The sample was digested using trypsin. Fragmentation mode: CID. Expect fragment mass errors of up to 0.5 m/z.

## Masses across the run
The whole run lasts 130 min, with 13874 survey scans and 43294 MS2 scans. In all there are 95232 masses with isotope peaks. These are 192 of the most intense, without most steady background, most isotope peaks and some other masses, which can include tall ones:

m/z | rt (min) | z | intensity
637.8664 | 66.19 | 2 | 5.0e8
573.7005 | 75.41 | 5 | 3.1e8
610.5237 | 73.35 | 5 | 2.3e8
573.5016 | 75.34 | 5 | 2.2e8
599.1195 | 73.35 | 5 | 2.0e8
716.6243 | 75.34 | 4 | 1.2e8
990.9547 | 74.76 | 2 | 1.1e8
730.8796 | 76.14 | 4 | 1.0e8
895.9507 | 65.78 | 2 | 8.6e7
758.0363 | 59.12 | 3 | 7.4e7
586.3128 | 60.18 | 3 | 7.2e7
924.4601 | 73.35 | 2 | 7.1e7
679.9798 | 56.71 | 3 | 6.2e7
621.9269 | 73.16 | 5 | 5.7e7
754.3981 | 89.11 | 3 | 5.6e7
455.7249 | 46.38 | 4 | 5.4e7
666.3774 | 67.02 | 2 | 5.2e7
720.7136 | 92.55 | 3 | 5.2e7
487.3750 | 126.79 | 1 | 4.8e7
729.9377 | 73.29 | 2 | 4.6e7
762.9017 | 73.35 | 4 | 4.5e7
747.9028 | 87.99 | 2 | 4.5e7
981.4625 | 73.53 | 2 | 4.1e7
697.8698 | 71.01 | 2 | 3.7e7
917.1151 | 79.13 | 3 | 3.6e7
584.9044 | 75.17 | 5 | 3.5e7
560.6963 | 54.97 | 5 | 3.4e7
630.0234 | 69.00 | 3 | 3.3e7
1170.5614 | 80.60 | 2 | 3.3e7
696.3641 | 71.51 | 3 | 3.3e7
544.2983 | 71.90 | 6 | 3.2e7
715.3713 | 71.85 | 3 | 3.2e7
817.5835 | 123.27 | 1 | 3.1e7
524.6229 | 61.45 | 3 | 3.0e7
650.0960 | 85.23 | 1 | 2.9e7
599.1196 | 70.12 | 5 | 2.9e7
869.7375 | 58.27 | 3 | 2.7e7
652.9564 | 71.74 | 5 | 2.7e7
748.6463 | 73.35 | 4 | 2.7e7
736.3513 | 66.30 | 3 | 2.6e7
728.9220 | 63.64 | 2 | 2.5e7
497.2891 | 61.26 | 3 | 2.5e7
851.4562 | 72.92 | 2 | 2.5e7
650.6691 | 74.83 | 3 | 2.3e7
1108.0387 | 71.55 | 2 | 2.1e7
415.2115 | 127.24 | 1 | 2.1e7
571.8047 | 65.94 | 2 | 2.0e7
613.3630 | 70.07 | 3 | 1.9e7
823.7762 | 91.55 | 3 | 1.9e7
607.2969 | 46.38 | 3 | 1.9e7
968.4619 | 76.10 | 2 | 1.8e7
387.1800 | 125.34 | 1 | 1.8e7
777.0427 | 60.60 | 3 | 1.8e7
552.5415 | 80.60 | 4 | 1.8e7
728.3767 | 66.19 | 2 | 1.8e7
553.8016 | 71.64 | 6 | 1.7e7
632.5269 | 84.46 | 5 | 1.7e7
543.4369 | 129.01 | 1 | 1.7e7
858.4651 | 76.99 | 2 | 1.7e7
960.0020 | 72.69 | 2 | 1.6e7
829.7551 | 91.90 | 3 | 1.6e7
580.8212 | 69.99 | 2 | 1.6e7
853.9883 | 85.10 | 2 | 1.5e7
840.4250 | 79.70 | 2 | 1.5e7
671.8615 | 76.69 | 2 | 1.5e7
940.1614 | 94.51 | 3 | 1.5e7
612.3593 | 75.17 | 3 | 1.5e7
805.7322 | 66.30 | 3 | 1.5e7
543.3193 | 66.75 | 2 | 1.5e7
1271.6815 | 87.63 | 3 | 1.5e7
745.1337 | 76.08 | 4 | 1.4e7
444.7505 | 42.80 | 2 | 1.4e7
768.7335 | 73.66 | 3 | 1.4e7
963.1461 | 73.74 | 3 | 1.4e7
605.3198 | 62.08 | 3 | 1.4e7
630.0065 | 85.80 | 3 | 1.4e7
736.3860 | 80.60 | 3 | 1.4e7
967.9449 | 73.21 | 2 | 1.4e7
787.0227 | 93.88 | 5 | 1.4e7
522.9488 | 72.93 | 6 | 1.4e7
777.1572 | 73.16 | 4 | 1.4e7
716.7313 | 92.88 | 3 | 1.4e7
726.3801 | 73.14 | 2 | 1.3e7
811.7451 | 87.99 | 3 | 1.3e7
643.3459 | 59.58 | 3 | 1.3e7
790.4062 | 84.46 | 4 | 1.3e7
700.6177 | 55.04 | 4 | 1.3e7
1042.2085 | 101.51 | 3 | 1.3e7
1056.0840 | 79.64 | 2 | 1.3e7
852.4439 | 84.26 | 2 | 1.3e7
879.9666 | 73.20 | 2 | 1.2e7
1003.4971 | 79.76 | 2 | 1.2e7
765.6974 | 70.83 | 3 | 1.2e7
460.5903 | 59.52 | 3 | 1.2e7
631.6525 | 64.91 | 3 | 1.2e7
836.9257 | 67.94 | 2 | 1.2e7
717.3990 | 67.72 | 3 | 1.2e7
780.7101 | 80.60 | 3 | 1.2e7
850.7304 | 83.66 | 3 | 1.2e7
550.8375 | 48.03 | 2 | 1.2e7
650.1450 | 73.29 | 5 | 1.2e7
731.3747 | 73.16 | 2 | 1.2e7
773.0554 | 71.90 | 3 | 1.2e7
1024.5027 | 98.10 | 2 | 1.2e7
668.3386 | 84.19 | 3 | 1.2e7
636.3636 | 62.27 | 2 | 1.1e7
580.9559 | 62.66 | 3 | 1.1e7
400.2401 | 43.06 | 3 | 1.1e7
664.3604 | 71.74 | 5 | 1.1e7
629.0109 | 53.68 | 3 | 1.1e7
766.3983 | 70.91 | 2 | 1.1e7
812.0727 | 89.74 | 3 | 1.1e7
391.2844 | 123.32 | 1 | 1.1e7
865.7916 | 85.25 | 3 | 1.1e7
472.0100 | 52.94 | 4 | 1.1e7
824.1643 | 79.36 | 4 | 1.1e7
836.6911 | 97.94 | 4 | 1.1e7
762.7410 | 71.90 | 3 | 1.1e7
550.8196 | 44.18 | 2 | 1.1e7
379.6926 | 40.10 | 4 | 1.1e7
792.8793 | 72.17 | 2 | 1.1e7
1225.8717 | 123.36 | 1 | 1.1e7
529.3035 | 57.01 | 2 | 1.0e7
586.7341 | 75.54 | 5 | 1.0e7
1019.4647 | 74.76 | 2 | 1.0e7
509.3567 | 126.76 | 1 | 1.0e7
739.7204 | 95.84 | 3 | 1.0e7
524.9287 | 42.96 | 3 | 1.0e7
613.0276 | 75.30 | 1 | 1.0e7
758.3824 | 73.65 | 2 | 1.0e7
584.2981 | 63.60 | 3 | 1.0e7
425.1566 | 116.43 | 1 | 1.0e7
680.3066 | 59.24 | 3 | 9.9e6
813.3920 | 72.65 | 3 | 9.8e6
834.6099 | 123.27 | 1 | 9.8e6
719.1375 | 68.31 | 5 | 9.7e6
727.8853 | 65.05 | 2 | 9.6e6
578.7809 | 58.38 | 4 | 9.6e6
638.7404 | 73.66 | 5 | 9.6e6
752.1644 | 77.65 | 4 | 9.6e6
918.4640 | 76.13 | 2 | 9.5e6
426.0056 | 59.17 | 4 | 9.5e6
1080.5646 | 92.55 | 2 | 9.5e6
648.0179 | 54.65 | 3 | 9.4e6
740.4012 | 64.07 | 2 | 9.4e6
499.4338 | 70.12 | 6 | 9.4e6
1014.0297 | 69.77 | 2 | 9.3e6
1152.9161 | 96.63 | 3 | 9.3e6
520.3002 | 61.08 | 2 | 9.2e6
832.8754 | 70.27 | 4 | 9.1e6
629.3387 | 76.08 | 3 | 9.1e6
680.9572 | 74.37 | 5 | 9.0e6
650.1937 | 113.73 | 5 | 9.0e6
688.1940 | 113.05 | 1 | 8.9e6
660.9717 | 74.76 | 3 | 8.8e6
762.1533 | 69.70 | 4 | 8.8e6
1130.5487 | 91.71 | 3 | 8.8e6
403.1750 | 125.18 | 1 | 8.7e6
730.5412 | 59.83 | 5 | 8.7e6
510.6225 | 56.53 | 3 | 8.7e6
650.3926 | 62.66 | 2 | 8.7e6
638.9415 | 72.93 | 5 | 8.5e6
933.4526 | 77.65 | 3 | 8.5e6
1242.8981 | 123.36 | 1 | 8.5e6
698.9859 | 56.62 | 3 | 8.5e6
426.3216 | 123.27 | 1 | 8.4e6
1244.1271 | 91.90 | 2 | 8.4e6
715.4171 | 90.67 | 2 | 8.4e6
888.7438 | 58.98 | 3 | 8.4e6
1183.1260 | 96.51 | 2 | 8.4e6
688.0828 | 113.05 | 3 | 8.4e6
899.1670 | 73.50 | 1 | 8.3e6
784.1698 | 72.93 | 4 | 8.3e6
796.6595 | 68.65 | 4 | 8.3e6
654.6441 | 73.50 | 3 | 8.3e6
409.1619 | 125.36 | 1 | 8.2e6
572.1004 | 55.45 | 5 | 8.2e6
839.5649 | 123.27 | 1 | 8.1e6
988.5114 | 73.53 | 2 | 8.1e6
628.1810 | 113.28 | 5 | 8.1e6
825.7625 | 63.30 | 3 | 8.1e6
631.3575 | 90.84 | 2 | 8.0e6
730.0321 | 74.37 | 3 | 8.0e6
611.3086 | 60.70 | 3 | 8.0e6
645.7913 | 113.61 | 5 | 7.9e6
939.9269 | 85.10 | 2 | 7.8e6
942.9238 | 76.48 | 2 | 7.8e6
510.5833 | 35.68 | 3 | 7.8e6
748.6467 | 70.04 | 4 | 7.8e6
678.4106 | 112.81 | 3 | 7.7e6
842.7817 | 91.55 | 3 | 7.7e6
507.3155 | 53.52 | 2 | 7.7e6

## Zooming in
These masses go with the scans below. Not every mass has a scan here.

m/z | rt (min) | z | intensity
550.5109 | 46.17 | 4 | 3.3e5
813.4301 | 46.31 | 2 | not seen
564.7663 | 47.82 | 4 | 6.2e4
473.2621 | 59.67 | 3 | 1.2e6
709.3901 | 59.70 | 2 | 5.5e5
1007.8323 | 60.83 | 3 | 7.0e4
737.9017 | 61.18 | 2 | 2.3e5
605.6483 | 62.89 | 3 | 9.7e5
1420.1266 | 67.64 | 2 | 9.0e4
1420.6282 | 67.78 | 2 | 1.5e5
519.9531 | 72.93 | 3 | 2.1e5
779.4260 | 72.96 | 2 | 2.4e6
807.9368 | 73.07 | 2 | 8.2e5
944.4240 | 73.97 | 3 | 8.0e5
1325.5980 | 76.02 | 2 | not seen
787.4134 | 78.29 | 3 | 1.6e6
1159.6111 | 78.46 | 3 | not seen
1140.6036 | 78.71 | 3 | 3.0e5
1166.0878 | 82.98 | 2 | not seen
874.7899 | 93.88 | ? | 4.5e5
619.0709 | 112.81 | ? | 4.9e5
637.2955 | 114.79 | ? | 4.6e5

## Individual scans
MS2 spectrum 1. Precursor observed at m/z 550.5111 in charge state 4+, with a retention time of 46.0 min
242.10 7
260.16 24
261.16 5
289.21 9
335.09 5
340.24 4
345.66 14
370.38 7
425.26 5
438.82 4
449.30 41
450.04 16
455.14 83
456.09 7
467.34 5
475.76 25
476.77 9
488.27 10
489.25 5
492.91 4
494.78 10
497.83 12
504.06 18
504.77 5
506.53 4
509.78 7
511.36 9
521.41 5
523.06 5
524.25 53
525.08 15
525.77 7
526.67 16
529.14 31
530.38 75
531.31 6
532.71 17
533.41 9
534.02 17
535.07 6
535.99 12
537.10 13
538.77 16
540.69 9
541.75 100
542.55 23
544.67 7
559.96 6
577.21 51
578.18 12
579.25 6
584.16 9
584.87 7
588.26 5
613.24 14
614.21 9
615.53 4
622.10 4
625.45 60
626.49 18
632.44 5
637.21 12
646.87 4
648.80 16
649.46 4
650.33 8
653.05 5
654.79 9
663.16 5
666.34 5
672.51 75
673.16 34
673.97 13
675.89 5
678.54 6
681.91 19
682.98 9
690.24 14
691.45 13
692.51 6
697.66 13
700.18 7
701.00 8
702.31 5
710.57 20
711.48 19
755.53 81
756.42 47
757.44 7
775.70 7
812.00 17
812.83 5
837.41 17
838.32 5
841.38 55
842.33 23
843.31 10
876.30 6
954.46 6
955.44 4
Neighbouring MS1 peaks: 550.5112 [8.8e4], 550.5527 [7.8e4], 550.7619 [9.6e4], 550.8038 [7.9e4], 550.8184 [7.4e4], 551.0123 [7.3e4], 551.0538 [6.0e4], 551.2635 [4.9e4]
Best hit: FEAC(cam)HHAVSPLPYLQNC(cam)R
ID confidence: 0.99
Matched peaks:
ion	m/z
y2	335.09
y3	449.30
y4	577.21
y4^2	289.21
y5	690.24
y7^2	475.76
b11^2	625.45
b13^2	755.53
b14^2	812.00
b14^3	541.75
b9-H2O^2	511.36
y4 M+1	578.18

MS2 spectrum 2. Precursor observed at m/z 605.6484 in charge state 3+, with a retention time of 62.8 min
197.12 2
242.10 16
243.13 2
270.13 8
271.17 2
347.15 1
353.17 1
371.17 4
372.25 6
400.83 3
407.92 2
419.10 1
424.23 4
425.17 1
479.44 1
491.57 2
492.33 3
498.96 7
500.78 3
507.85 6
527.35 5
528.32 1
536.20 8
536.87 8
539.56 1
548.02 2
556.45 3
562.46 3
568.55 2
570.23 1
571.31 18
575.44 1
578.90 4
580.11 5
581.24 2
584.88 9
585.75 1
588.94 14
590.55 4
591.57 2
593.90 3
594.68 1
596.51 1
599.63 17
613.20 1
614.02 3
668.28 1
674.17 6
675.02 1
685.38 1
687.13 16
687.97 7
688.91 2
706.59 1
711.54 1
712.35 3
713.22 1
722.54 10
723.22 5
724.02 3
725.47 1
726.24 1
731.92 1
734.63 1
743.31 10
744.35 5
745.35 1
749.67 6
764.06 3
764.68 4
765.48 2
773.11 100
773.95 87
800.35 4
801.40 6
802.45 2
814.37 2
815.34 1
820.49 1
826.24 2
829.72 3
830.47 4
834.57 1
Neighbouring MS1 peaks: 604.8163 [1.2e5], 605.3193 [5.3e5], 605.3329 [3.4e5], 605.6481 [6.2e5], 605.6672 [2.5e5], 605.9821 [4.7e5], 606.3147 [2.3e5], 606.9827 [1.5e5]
Best hit: QPKAM(ox)DGGGRQGLSVAAR
ID confidence: 0.75
Alternative assignments: QP(ox)KAMDGGGRQGLSVAAR (confidence 0.20)
Too few site-determining ions to place the modification firmly.
Matched peaks for the first candidate:
ion	m/z
y15-H2O^2	722.54
b6 or y14-H2O^2	687.13
p-H2O^3	599.63

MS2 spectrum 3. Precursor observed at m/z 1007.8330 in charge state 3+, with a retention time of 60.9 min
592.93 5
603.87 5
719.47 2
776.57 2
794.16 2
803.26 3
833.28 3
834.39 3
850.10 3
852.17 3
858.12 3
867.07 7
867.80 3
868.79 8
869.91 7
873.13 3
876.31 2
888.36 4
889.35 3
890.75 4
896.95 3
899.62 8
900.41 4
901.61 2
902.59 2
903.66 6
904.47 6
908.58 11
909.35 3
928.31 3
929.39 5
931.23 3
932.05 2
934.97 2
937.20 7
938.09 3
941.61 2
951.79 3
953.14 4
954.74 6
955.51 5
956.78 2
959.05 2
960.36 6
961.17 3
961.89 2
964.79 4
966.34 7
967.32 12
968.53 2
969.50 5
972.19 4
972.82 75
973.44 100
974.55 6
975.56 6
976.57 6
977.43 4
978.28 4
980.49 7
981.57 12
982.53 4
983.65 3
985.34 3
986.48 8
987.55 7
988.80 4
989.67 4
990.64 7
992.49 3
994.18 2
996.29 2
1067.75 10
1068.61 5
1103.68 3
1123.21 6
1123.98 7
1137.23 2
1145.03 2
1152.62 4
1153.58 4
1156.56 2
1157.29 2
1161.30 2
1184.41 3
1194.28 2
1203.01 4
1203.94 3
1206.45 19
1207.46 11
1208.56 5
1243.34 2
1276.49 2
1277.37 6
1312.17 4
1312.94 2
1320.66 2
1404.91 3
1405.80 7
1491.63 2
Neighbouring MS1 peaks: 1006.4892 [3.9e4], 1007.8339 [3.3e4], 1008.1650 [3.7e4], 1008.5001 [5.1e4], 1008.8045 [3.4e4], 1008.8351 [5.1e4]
Best hit: VLGEAM(ox)TGISQNAKNGN(deam)LPEFGDAIATASK
ID confidence: 0.40
Alternative assignments: VLGEAM(ox)TGISQNAKN(deam)GNLPEFGDAIATASK (confidence 0.35); VLGEAM(ox)TGISQN(deam)AKNGNLPEFGDAIATASK (confidence 0.15)
Too few site-determining ions to place the modification firmly.
Matched peaks for the first candidate:
ion	m/z
y10	980.49
y12	1206.45
y15	1491.63
y21^2	1067.75
b9	888.36
b10	975.56
b18^2	908.58
b9 M+1	889.35
y12 M+1	1207.46

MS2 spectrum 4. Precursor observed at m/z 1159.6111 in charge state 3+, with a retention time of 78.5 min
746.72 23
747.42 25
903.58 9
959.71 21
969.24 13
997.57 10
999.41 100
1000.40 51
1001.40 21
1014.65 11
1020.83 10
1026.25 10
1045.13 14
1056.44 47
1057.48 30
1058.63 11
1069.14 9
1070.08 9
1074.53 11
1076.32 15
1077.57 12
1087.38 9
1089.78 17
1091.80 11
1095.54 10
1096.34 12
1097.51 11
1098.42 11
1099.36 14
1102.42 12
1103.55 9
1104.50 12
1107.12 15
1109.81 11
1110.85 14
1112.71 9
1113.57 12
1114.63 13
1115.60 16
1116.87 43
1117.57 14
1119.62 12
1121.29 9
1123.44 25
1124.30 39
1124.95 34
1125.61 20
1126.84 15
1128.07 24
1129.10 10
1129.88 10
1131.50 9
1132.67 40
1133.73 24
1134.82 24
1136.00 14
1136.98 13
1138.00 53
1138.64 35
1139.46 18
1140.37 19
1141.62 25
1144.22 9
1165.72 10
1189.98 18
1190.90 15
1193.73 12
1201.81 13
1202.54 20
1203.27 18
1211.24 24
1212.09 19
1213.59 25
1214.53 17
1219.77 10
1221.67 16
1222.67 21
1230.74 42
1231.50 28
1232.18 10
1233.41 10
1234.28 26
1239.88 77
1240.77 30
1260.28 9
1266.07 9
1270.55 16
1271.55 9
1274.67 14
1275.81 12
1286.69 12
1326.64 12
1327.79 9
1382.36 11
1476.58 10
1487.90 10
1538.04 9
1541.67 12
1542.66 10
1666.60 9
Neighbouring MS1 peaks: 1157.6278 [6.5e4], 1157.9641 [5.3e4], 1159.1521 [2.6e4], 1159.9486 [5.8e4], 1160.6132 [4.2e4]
Best hit: (cam)-ANIGPHLTQVSVIQYGSINTIDVPWNVVQEK
ID confidence: 0.30
Matched peaks:
ion	m/z
y8	999.41
y9	1098.42
y10	1213.59
y11	1326.64
y13	1541.67
y19^2	1102.42
b12	1274.67
b20^2	1076.32
b21^2	1132.67
b23^2	1239.88
b23-H2O^2	1230.74
b27^2 or a14	1487.90
y8 M+1	1000.40
y10 M+1	1214.53
b12 M+1	1275.81
y11 M+1	1327.79
y13 M+1	1542.66

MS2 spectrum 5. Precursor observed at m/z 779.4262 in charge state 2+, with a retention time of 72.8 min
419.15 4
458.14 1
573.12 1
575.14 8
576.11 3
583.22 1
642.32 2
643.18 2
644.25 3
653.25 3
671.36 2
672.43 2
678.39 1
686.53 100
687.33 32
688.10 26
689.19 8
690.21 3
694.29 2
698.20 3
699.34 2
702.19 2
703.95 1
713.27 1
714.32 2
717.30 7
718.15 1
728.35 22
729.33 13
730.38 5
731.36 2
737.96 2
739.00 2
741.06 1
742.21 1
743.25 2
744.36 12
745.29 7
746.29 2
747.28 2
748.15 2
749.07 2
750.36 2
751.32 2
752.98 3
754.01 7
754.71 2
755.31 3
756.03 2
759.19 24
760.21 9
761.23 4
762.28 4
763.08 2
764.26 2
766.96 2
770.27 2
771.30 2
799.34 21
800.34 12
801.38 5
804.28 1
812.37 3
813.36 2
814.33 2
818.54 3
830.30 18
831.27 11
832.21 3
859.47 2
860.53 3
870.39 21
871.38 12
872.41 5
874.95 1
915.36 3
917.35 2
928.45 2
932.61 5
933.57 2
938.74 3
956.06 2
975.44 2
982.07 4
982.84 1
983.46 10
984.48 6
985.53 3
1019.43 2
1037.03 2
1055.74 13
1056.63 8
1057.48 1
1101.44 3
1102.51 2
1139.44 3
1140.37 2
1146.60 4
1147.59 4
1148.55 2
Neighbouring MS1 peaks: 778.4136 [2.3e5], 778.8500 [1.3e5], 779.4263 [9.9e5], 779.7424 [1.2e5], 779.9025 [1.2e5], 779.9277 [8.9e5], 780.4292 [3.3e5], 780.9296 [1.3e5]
Best hit: GEPQYLAAPLVMLR
ID confidence: 0.99
Matched peaks:
ion	m/z
y3	419.15
y6	728.35
y7	799.34
y8	870.39
y9	983.46
y10	1146.60
y12^2	686.53
b5	575.14
b7	759.19
b8	830.30
b11	1139.44
b8-H2O	812.37
b5 M+1	576.11
y6 M+1	729.33
b7 M+1	760.21
y7 M+1	800.34
b8-H2O M+1	813.36
b8 M+1	831.27
y8 M+1	871.38
y9 M+1	984.48
b11 M+1	1140.37

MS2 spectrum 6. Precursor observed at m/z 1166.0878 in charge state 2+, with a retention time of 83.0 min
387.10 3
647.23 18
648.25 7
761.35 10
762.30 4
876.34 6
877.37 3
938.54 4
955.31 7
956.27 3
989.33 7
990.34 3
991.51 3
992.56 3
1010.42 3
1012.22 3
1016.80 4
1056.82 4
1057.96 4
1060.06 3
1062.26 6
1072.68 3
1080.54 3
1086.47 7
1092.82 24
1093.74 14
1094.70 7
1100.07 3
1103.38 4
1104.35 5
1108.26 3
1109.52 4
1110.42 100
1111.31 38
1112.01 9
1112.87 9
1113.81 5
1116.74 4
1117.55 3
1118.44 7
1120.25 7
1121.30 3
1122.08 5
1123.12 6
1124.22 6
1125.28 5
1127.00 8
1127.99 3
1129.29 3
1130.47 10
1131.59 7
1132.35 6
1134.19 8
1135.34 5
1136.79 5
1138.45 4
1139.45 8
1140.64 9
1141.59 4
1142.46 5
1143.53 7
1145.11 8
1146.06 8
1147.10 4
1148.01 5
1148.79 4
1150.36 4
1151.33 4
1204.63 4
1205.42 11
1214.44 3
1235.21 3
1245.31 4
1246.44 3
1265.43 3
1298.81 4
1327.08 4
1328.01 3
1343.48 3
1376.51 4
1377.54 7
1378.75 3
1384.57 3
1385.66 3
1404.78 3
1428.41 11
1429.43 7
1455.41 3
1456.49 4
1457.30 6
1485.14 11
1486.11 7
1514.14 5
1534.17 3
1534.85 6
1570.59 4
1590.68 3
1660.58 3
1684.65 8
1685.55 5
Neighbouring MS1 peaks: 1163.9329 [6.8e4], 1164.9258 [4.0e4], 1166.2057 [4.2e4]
Best hit: DELLAEANVMQQLDNPYIVR
ID confidence: 0.90
Matched peaks:
ion	m/z
y3	387.10
y5	647.23
y6	761.35
y7	876.34
y8	989.33
y11	1376.51
b9	955.31
b10	1086.47
b11	1214.44
b14	1570.59
b15	1684.65
y5 M+1	648.25
y6 M+1	762.30
y7 M+1	877.37
b9 M+1	956.27
y8 M+1	990.34
b15 M+1	1685.55

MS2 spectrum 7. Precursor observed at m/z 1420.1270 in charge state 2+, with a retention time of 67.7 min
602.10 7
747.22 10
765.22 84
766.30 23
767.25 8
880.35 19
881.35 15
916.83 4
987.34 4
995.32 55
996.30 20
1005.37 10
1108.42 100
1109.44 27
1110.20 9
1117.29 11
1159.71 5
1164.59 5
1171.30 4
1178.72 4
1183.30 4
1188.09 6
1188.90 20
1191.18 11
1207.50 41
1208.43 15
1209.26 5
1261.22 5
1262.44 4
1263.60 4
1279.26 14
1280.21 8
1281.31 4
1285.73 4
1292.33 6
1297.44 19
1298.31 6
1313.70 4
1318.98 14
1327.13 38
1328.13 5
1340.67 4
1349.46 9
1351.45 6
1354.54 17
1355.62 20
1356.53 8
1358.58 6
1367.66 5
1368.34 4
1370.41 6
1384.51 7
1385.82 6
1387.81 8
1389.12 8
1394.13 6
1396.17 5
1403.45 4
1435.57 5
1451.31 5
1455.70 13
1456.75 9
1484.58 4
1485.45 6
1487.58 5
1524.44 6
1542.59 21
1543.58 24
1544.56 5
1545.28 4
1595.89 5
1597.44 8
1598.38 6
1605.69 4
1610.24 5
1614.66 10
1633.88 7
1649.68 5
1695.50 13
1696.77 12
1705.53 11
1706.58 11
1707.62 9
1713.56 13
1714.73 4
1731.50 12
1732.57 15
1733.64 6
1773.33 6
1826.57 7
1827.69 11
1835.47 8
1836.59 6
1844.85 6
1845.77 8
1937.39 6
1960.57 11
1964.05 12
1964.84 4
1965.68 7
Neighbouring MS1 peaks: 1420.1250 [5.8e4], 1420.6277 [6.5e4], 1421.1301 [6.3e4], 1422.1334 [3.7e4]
Best hit: SVYDGPEQEEYSTFVIDDPQETYK
ID confidence: 0.99
Matched peaks:
ion	m/z
y6	765.22
y7	880.35
y8	995.32
y9	1108.42
y10	1207.50
y11	1354.54
y12	1455.70
y13	1542.59
y20^2	1188.09
y22^2	1327.13
b9	1005.37
b11	1297.44
b12	1384.51
b13	1485.45
b15	1731.50
b16	1844.85
y6-H2O	747.22
b9-H2O	987.34
b10-NH3	1117.29
b14-H2O	1614.66
b15-H2O	1713.56
b16-NH3	1827.69
y6 M+1	766.30
y8 M+1	996.30
y9 M+1	1109.44
y10 M+1	1208.43
b11 M+1	1298.31
y12 M+1	1456.75
y13 M+1	1543.58
b15 M+1	1732.57
b16 M+1	1845.77

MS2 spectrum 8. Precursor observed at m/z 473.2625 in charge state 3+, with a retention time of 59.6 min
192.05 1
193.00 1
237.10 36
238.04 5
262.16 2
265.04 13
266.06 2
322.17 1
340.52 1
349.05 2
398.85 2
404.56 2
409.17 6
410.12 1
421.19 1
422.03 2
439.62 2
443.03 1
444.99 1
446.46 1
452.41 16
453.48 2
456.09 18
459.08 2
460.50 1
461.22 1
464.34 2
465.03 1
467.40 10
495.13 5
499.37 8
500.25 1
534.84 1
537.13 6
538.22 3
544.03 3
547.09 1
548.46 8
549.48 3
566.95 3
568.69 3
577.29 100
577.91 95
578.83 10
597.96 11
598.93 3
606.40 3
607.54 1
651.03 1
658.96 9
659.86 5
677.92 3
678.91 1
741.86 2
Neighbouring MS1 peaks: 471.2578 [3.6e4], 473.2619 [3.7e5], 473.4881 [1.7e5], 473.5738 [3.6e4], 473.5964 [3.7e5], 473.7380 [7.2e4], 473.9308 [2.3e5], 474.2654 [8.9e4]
Best hit: TYGVSFFLVKEK
ID confidence: 0.99
Matched peaks:
ion	m/z
y7^2	456.09
y8^2	499.37
y10^2	577.29
y11^2	658.96
b2	265.04
a2	237.10
p-H2O^3	467.40

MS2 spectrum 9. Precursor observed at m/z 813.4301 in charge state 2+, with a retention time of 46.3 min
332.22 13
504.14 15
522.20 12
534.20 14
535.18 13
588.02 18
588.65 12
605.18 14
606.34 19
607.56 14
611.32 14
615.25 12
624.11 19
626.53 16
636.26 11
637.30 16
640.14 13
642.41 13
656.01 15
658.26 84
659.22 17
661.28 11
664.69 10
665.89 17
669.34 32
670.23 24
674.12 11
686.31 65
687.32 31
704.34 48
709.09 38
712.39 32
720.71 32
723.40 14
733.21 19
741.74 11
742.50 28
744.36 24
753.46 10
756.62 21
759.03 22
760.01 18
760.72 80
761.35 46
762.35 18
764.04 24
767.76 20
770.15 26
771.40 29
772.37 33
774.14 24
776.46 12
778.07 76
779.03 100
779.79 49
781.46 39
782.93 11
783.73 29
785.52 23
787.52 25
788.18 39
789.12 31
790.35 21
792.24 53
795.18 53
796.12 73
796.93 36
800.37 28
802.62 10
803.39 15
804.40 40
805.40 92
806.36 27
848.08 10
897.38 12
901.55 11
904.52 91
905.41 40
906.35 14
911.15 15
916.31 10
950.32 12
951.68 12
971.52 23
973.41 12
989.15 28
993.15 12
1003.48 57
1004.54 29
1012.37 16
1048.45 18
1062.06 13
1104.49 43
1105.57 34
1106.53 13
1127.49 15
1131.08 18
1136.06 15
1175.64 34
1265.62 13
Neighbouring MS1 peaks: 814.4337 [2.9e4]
Best hit: SVTYATVVFPGGDKGK
ID confidence: 0.99
Matched peaks:
ion	m/z
y3	332.22
y7	658.26
y8	805.40
y9	904.52
y10	1003.48
y11	1104.49
y12	1175.64
b5	522.20
b6-H2O	605.18
b7-H2O	704.34
b8-H2O	803.39
y5 or b5-H2O	504.14
p-H2O^2	804.40
y7 M+1	659.22
y8 M+1	806.36
y9 M+1	905.41
y10 M+1	1004.54
y11 M+1	1105.57

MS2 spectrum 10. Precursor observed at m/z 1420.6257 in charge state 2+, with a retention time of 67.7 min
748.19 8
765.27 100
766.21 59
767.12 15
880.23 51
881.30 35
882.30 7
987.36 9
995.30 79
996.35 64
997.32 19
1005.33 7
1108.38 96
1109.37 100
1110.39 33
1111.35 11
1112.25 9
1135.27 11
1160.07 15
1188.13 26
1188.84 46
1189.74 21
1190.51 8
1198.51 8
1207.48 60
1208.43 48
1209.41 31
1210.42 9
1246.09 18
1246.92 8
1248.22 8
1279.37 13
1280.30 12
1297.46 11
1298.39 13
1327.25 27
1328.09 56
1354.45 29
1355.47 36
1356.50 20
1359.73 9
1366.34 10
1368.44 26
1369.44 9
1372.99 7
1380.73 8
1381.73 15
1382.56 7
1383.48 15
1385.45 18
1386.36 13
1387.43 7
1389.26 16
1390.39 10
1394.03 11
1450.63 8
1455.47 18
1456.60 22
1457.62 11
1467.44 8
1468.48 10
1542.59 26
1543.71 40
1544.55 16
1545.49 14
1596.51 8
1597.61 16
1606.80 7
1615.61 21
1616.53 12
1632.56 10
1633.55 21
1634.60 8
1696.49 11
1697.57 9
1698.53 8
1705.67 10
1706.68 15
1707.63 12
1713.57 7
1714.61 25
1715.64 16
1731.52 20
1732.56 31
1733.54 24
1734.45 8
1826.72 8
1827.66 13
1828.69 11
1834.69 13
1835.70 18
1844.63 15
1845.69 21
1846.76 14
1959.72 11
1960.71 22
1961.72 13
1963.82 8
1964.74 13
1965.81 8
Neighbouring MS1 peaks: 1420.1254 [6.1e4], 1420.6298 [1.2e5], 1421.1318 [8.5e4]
Best hit: SVYDGPEQEEYSTFVIDDPQ(deam)ETYK
ID confidence: 0.30
Alternative assignments: SVYDGPEQ(deam)EEYSTFVIDDPQETYK (confidence 0.10)
Too few site-determining ions to place the modification firmly.
Matched peaks for the first candidate:
ion	m/z
y7	881.30
y8	996.35
y9	1109.37
y11	1355.47
y12	1456.60
y13	1543.71
y14	1706.68
y15	1835.70
y16	1964.74
y19^2	1160.07
y20^2	1188.84
y21^2	1246.09
b7	748.19
b9	1005.33
b11	1297.46
b14	1632.56
b15	1731.52
b16	1844.63
b17	1959.72
b9-H2O	987.36
b11-H2O	1279.37
b12-H2O	1366.34
b13-H2O	1467.44
b13-NH3	1468.48
b14-NH3	1615.61
b15-H2O	1713.57
b15-NH3	1714.61
b16-H2O	1826.72
b16-NH3	1827.66
y7 M+1	882.30
y8 M+1	997.32
y9 M+1	1110.39
y11 M+1	1356.50
y12 M+1	1457.62
y13 M+1	1544.55
b14-NH3 M+1	1616.53
y14 M+1	1707.63
b15-NH3 M+1	1715.64
b16-NH3 M+1	1828.69
b16 M+1	1845.69
y16 M+1	1965.81

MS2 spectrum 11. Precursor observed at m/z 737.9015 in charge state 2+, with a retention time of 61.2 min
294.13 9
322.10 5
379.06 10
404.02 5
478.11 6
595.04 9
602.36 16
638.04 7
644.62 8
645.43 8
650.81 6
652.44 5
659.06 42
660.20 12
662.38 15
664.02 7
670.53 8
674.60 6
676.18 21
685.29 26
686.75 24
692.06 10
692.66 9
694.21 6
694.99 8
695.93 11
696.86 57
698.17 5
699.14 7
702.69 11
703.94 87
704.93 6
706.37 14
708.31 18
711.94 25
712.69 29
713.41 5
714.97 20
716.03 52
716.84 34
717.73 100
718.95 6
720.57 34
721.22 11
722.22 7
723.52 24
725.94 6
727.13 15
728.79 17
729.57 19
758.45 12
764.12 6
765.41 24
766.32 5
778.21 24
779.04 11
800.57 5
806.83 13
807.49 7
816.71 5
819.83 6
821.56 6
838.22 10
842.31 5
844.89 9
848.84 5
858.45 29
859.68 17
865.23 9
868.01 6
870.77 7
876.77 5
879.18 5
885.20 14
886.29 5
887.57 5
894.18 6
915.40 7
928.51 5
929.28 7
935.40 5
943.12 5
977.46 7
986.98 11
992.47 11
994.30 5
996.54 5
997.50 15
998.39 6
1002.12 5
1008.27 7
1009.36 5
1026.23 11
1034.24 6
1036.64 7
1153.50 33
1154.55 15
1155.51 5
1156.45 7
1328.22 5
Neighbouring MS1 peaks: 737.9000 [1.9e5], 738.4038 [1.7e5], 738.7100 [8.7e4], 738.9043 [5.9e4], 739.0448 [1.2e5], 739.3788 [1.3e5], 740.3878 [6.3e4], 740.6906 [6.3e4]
Best hit: (cam)-TYGVSFFLVKEK
ID confidence: 0.35
Matched peaks:
ion	m/z
y8	997.50
y10	1153.50
y11^2	659.06
b2	322.10
b3	379.06
a2	294.13
p-H2O^2	728.79
y8 M+1	998.39
y10 M+1	1154.55

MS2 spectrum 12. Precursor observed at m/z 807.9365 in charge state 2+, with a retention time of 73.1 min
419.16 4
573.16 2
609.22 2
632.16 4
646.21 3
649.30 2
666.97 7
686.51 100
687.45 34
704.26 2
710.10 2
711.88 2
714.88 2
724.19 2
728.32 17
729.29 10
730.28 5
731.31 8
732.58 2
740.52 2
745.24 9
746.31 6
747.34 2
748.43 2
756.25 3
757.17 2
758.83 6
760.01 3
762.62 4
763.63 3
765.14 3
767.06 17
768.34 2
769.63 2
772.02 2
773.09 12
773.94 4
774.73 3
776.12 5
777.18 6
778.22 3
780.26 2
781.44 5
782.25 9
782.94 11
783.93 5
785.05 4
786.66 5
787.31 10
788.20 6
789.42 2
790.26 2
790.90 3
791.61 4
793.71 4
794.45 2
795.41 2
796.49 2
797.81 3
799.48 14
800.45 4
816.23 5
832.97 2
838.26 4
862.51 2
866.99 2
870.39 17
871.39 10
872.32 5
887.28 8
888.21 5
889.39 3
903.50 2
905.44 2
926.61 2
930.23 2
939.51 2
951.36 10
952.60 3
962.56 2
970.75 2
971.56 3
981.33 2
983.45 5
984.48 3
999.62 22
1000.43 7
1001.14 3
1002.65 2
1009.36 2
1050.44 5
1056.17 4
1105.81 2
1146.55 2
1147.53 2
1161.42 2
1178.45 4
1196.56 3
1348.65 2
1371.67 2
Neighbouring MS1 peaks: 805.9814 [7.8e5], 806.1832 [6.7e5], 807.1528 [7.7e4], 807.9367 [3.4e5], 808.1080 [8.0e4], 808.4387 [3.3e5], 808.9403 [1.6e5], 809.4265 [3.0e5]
Relative to scan 5, the neutral mass is about 57.02 Da heavier. The peaks in common include scan 5's y3, y6, y8, y9, y10 and y12^2. Moved by the same mass: that scan's b5 to 632.16, b7 to 816.23, b8 to 887.28, b11 to 1196.56.
Best hit: (cam)-GEPQYLAAPLVMLR
ID confidence: 0.75
Matched peaks:
ion	m/z
y3	419.16
y6	728.32
y8	870.39
y9	983.45
y10	1146.55
y12	1371.67
y12^2	686.51
b5	632.16
b6	745.24
b7	816.23
b8	887.28
b11	1196.56
b11-H2O	1178.45
y6 M+1	729.29
y8 M+1	871.39
b8 M+1	888.21

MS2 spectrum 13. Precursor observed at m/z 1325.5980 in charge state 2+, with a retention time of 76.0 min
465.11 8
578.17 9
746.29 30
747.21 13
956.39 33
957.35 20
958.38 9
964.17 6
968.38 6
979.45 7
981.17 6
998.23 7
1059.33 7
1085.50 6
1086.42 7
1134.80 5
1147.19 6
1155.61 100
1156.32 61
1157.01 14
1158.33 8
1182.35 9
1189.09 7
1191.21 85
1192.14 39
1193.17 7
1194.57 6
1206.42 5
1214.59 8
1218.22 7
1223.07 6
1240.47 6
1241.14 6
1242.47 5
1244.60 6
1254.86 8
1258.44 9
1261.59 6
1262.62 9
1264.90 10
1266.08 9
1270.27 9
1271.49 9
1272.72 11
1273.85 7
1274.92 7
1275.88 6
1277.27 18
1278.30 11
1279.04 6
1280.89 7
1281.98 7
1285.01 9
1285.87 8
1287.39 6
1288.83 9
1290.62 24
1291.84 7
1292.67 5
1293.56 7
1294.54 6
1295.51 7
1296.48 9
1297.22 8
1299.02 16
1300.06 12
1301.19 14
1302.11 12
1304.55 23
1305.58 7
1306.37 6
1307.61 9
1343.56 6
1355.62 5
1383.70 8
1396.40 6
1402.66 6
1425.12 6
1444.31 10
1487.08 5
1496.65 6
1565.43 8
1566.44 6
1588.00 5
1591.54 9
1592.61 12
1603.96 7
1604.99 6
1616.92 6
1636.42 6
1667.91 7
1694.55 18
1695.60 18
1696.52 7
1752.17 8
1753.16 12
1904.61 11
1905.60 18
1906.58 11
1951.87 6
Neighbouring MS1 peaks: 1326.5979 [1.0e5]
Best hit: (cam)-VLAPDFDDEFDDEEPLPAIGTC(cam)K
ID confidence: 0.35
Matched peaks:
ion	m/z
y4	465.11
y5	578.17
y7	746.29
y9	956.39
y10	1085.50
y11	1214.59
y14	1591.54
y20^2	1155.61
y21^2	1191.21
b9	1059.33
b10	1206.42
b13	1565.43
b14	1694.55
b16	1904.61
y7 M+1	747.21
y9 M+1	957.35
b13 M+1	1566.44
b14 M+1	1695.60

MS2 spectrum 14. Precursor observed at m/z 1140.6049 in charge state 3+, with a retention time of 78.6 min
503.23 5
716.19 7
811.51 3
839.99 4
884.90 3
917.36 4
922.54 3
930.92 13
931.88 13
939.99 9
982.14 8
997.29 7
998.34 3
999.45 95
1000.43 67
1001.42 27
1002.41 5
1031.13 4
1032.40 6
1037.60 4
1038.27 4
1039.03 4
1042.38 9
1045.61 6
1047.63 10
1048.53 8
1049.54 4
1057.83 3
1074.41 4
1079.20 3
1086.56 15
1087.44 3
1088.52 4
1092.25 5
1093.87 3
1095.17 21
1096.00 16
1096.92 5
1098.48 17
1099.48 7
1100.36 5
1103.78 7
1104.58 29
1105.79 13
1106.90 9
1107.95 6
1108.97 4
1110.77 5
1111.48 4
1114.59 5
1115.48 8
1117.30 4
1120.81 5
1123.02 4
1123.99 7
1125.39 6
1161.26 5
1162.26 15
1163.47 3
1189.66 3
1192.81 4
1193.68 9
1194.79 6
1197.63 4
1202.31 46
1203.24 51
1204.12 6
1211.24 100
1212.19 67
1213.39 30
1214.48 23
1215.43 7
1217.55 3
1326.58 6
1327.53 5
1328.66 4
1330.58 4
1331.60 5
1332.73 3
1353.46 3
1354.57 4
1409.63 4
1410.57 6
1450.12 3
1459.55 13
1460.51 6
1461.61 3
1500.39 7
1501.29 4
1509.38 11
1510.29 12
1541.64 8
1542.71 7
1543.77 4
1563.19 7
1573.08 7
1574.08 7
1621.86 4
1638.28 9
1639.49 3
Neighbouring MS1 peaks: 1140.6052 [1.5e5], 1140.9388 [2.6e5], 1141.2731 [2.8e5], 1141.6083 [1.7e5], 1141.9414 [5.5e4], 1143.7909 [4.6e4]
Best hit: ANIGPHLTQVSVIQYGSINTIDVPWNVVQEK
ID confidence: 0.99
Matched peaks:
ion	m/z
y4	503.23
y6	716.19
y8	999.45
y9	1098.48
y11	1326.58
y13	1541.64
y18^2	1045.61
b12	1217.55
b13	1330.58
b15	1621.86
b15^2	811.51
b16^2	839.99
b18^2	939.99
b20^2	1047.63
b21^2	1104.58
b23^2	1211.24
b27^2	1459.55
b18-H2O^2	930.92
b21-H2O^2	1095.17
b23-H2O^2	1202.31
y8 M+1	1000.43
y9 M+1	1099.48
y11 M+1	1327.53
y13 M+1	1542.71

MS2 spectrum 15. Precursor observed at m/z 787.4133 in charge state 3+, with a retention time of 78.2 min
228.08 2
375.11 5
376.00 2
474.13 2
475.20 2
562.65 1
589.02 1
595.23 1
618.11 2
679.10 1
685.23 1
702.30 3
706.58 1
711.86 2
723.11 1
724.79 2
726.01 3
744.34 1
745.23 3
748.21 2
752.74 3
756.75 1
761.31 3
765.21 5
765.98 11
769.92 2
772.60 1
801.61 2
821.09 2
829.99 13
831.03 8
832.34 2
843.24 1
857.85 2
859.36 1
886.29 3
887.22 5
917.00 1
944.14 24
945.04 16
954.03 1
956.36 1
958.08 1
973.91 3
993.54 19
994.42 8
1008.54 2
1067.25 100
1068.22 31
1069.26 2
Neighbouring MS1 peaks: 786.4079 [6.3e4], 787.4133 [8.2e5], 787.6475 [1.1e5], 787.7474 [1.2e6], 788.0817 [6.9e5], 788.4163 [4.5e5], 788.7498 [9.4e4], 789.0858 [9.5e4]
Best hit: (cam)-AVFVDLEPTVIDEIRNGPYR
ID confidence: 0.35
Matched peaks:
ion	m/z
y13^2	765.21
y14^2	829.99
y15^2	886.29
y16^2	944.14
y17^2	993.54
y18^2	1067.25
b2	228.08
b3	375.11
b6	702.30
y6-NH3	745.23
y14-H2O^2	821.09

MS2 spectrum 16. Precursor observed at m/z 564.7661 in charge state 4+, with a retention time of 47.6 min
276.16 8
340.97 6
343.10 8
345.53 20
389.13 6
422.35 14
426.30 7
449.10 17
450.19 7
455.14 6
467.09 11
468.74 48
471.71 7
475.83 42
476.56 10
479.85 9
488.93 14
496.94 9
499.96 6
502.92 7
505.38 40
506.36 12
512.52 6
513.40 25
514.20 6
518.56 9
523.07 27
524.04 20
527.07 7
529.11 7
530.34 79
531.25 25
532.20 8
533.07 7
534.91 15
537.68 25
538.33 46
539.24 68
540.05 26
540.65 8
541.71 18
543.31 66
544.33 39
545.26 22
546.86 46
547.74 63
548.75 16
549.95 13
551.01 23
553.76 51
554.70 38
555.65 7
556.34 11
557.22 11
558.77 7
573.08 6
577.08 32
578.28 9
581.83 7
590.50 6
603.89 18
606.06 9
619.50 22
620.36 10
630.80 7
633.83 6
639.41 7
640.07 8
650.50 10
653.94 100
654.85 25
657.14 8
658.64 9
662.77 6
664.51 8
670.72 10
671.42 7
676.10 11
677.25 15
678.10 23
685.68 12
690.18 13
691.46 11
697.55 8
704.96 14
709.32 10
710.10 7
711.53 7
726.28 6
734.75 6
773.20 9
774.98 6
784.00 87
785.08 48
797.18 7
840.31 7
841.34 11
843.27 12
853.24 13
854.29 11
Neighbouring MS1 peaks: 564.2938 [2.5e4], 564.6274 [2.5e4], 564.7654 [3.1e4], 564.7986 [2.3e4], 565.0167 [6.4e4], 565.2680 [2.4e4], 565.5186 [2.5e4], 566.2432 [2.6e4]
Best hit: (cam)-FEAC(cam)HHAVSPLPYLQNC(cam)R
ID confidence: 0.20
Alternative assignments: FEAC(cam)H(cam)HAVSPLPYLQNC(cam)R (confidence 0.20); FEAC(cam)HH(cam)AVSPLPYLQNC(cam)R (confidence 0.20); FE(cam)AC(cam)HHAVSPLPYLQNC(cam)R (confidence 0.05)
Too few site-determining ions to place the modification firmly.
Matched peaks for the first candidate:
ion	m/z
y3	449.10
y4	577.08
y5	690.18
y6	853.24
y7^2	475.83
y12^2	709.32
b8^2	505.38
b11^2	653.94
b12^3	468.74
b13^2	784.00
y3 M+1	450.19
y4 M+1	578.28

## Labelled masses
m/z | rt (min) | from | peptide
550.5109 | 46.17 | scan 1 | FEAC(cam)HHAVSPLPYLQNC(cam)R
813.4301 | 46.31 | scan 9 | SVTYATVVFPGGDKGK
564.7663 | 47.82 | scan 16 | (cam)-FEAC(cam)HHAVSPLPYLQNC(cam)R (only a guess)
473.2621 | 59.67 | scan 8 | TYGVSFFLVKEK
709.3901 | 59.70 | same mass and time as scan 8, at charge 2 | TYGVSFFLVKEK
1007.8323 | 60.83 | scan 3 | VLGEAM(ox)TGISQNAKNGN(deam)LPEFGDAIATASK (site uncertain)
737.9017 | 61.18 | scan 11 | (cam)-TYGVSFFLVKEK (only a guess)
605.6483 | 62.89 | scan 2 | QPKAM(ox)DGGGRQGLSVAAR (site uncertain)
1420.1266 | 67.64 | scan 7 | SVYDGPEQEEYSTFVIDDPQETYK
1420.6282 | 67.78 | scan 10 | SVYDGPEQEEYSTFVIDDPQ(deam)ETYK (only a guess)
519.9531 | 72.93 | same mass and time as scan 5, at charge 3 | GEPQYLAAPLVMLR
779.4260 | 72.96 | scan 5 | GEPQYLAAPLVMLR
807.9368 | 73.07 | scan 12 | (cam)-GEPQYLAAPLVMLR (uncertain)
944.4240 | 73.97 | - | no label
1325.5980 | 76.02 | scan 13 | (cam)-VLAPDFDDEFDDEEPLPAIGTC(cam)K (only a guess)
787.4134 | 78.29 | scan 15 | (cam)-AVFVDLEPTVIDEIRNGPYR (only a guess)
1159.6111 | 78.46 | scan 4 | (cam)-ANIGPHLTQVSVIQYGSINTIDVPWNVVQEK (only a guess)
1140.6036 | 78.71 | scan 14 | ANIGPHLTQVSVIQYGSINTIDVPWNVVQEK
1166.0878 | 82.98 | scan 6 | DELLAEANVMQQLDNPYIVR
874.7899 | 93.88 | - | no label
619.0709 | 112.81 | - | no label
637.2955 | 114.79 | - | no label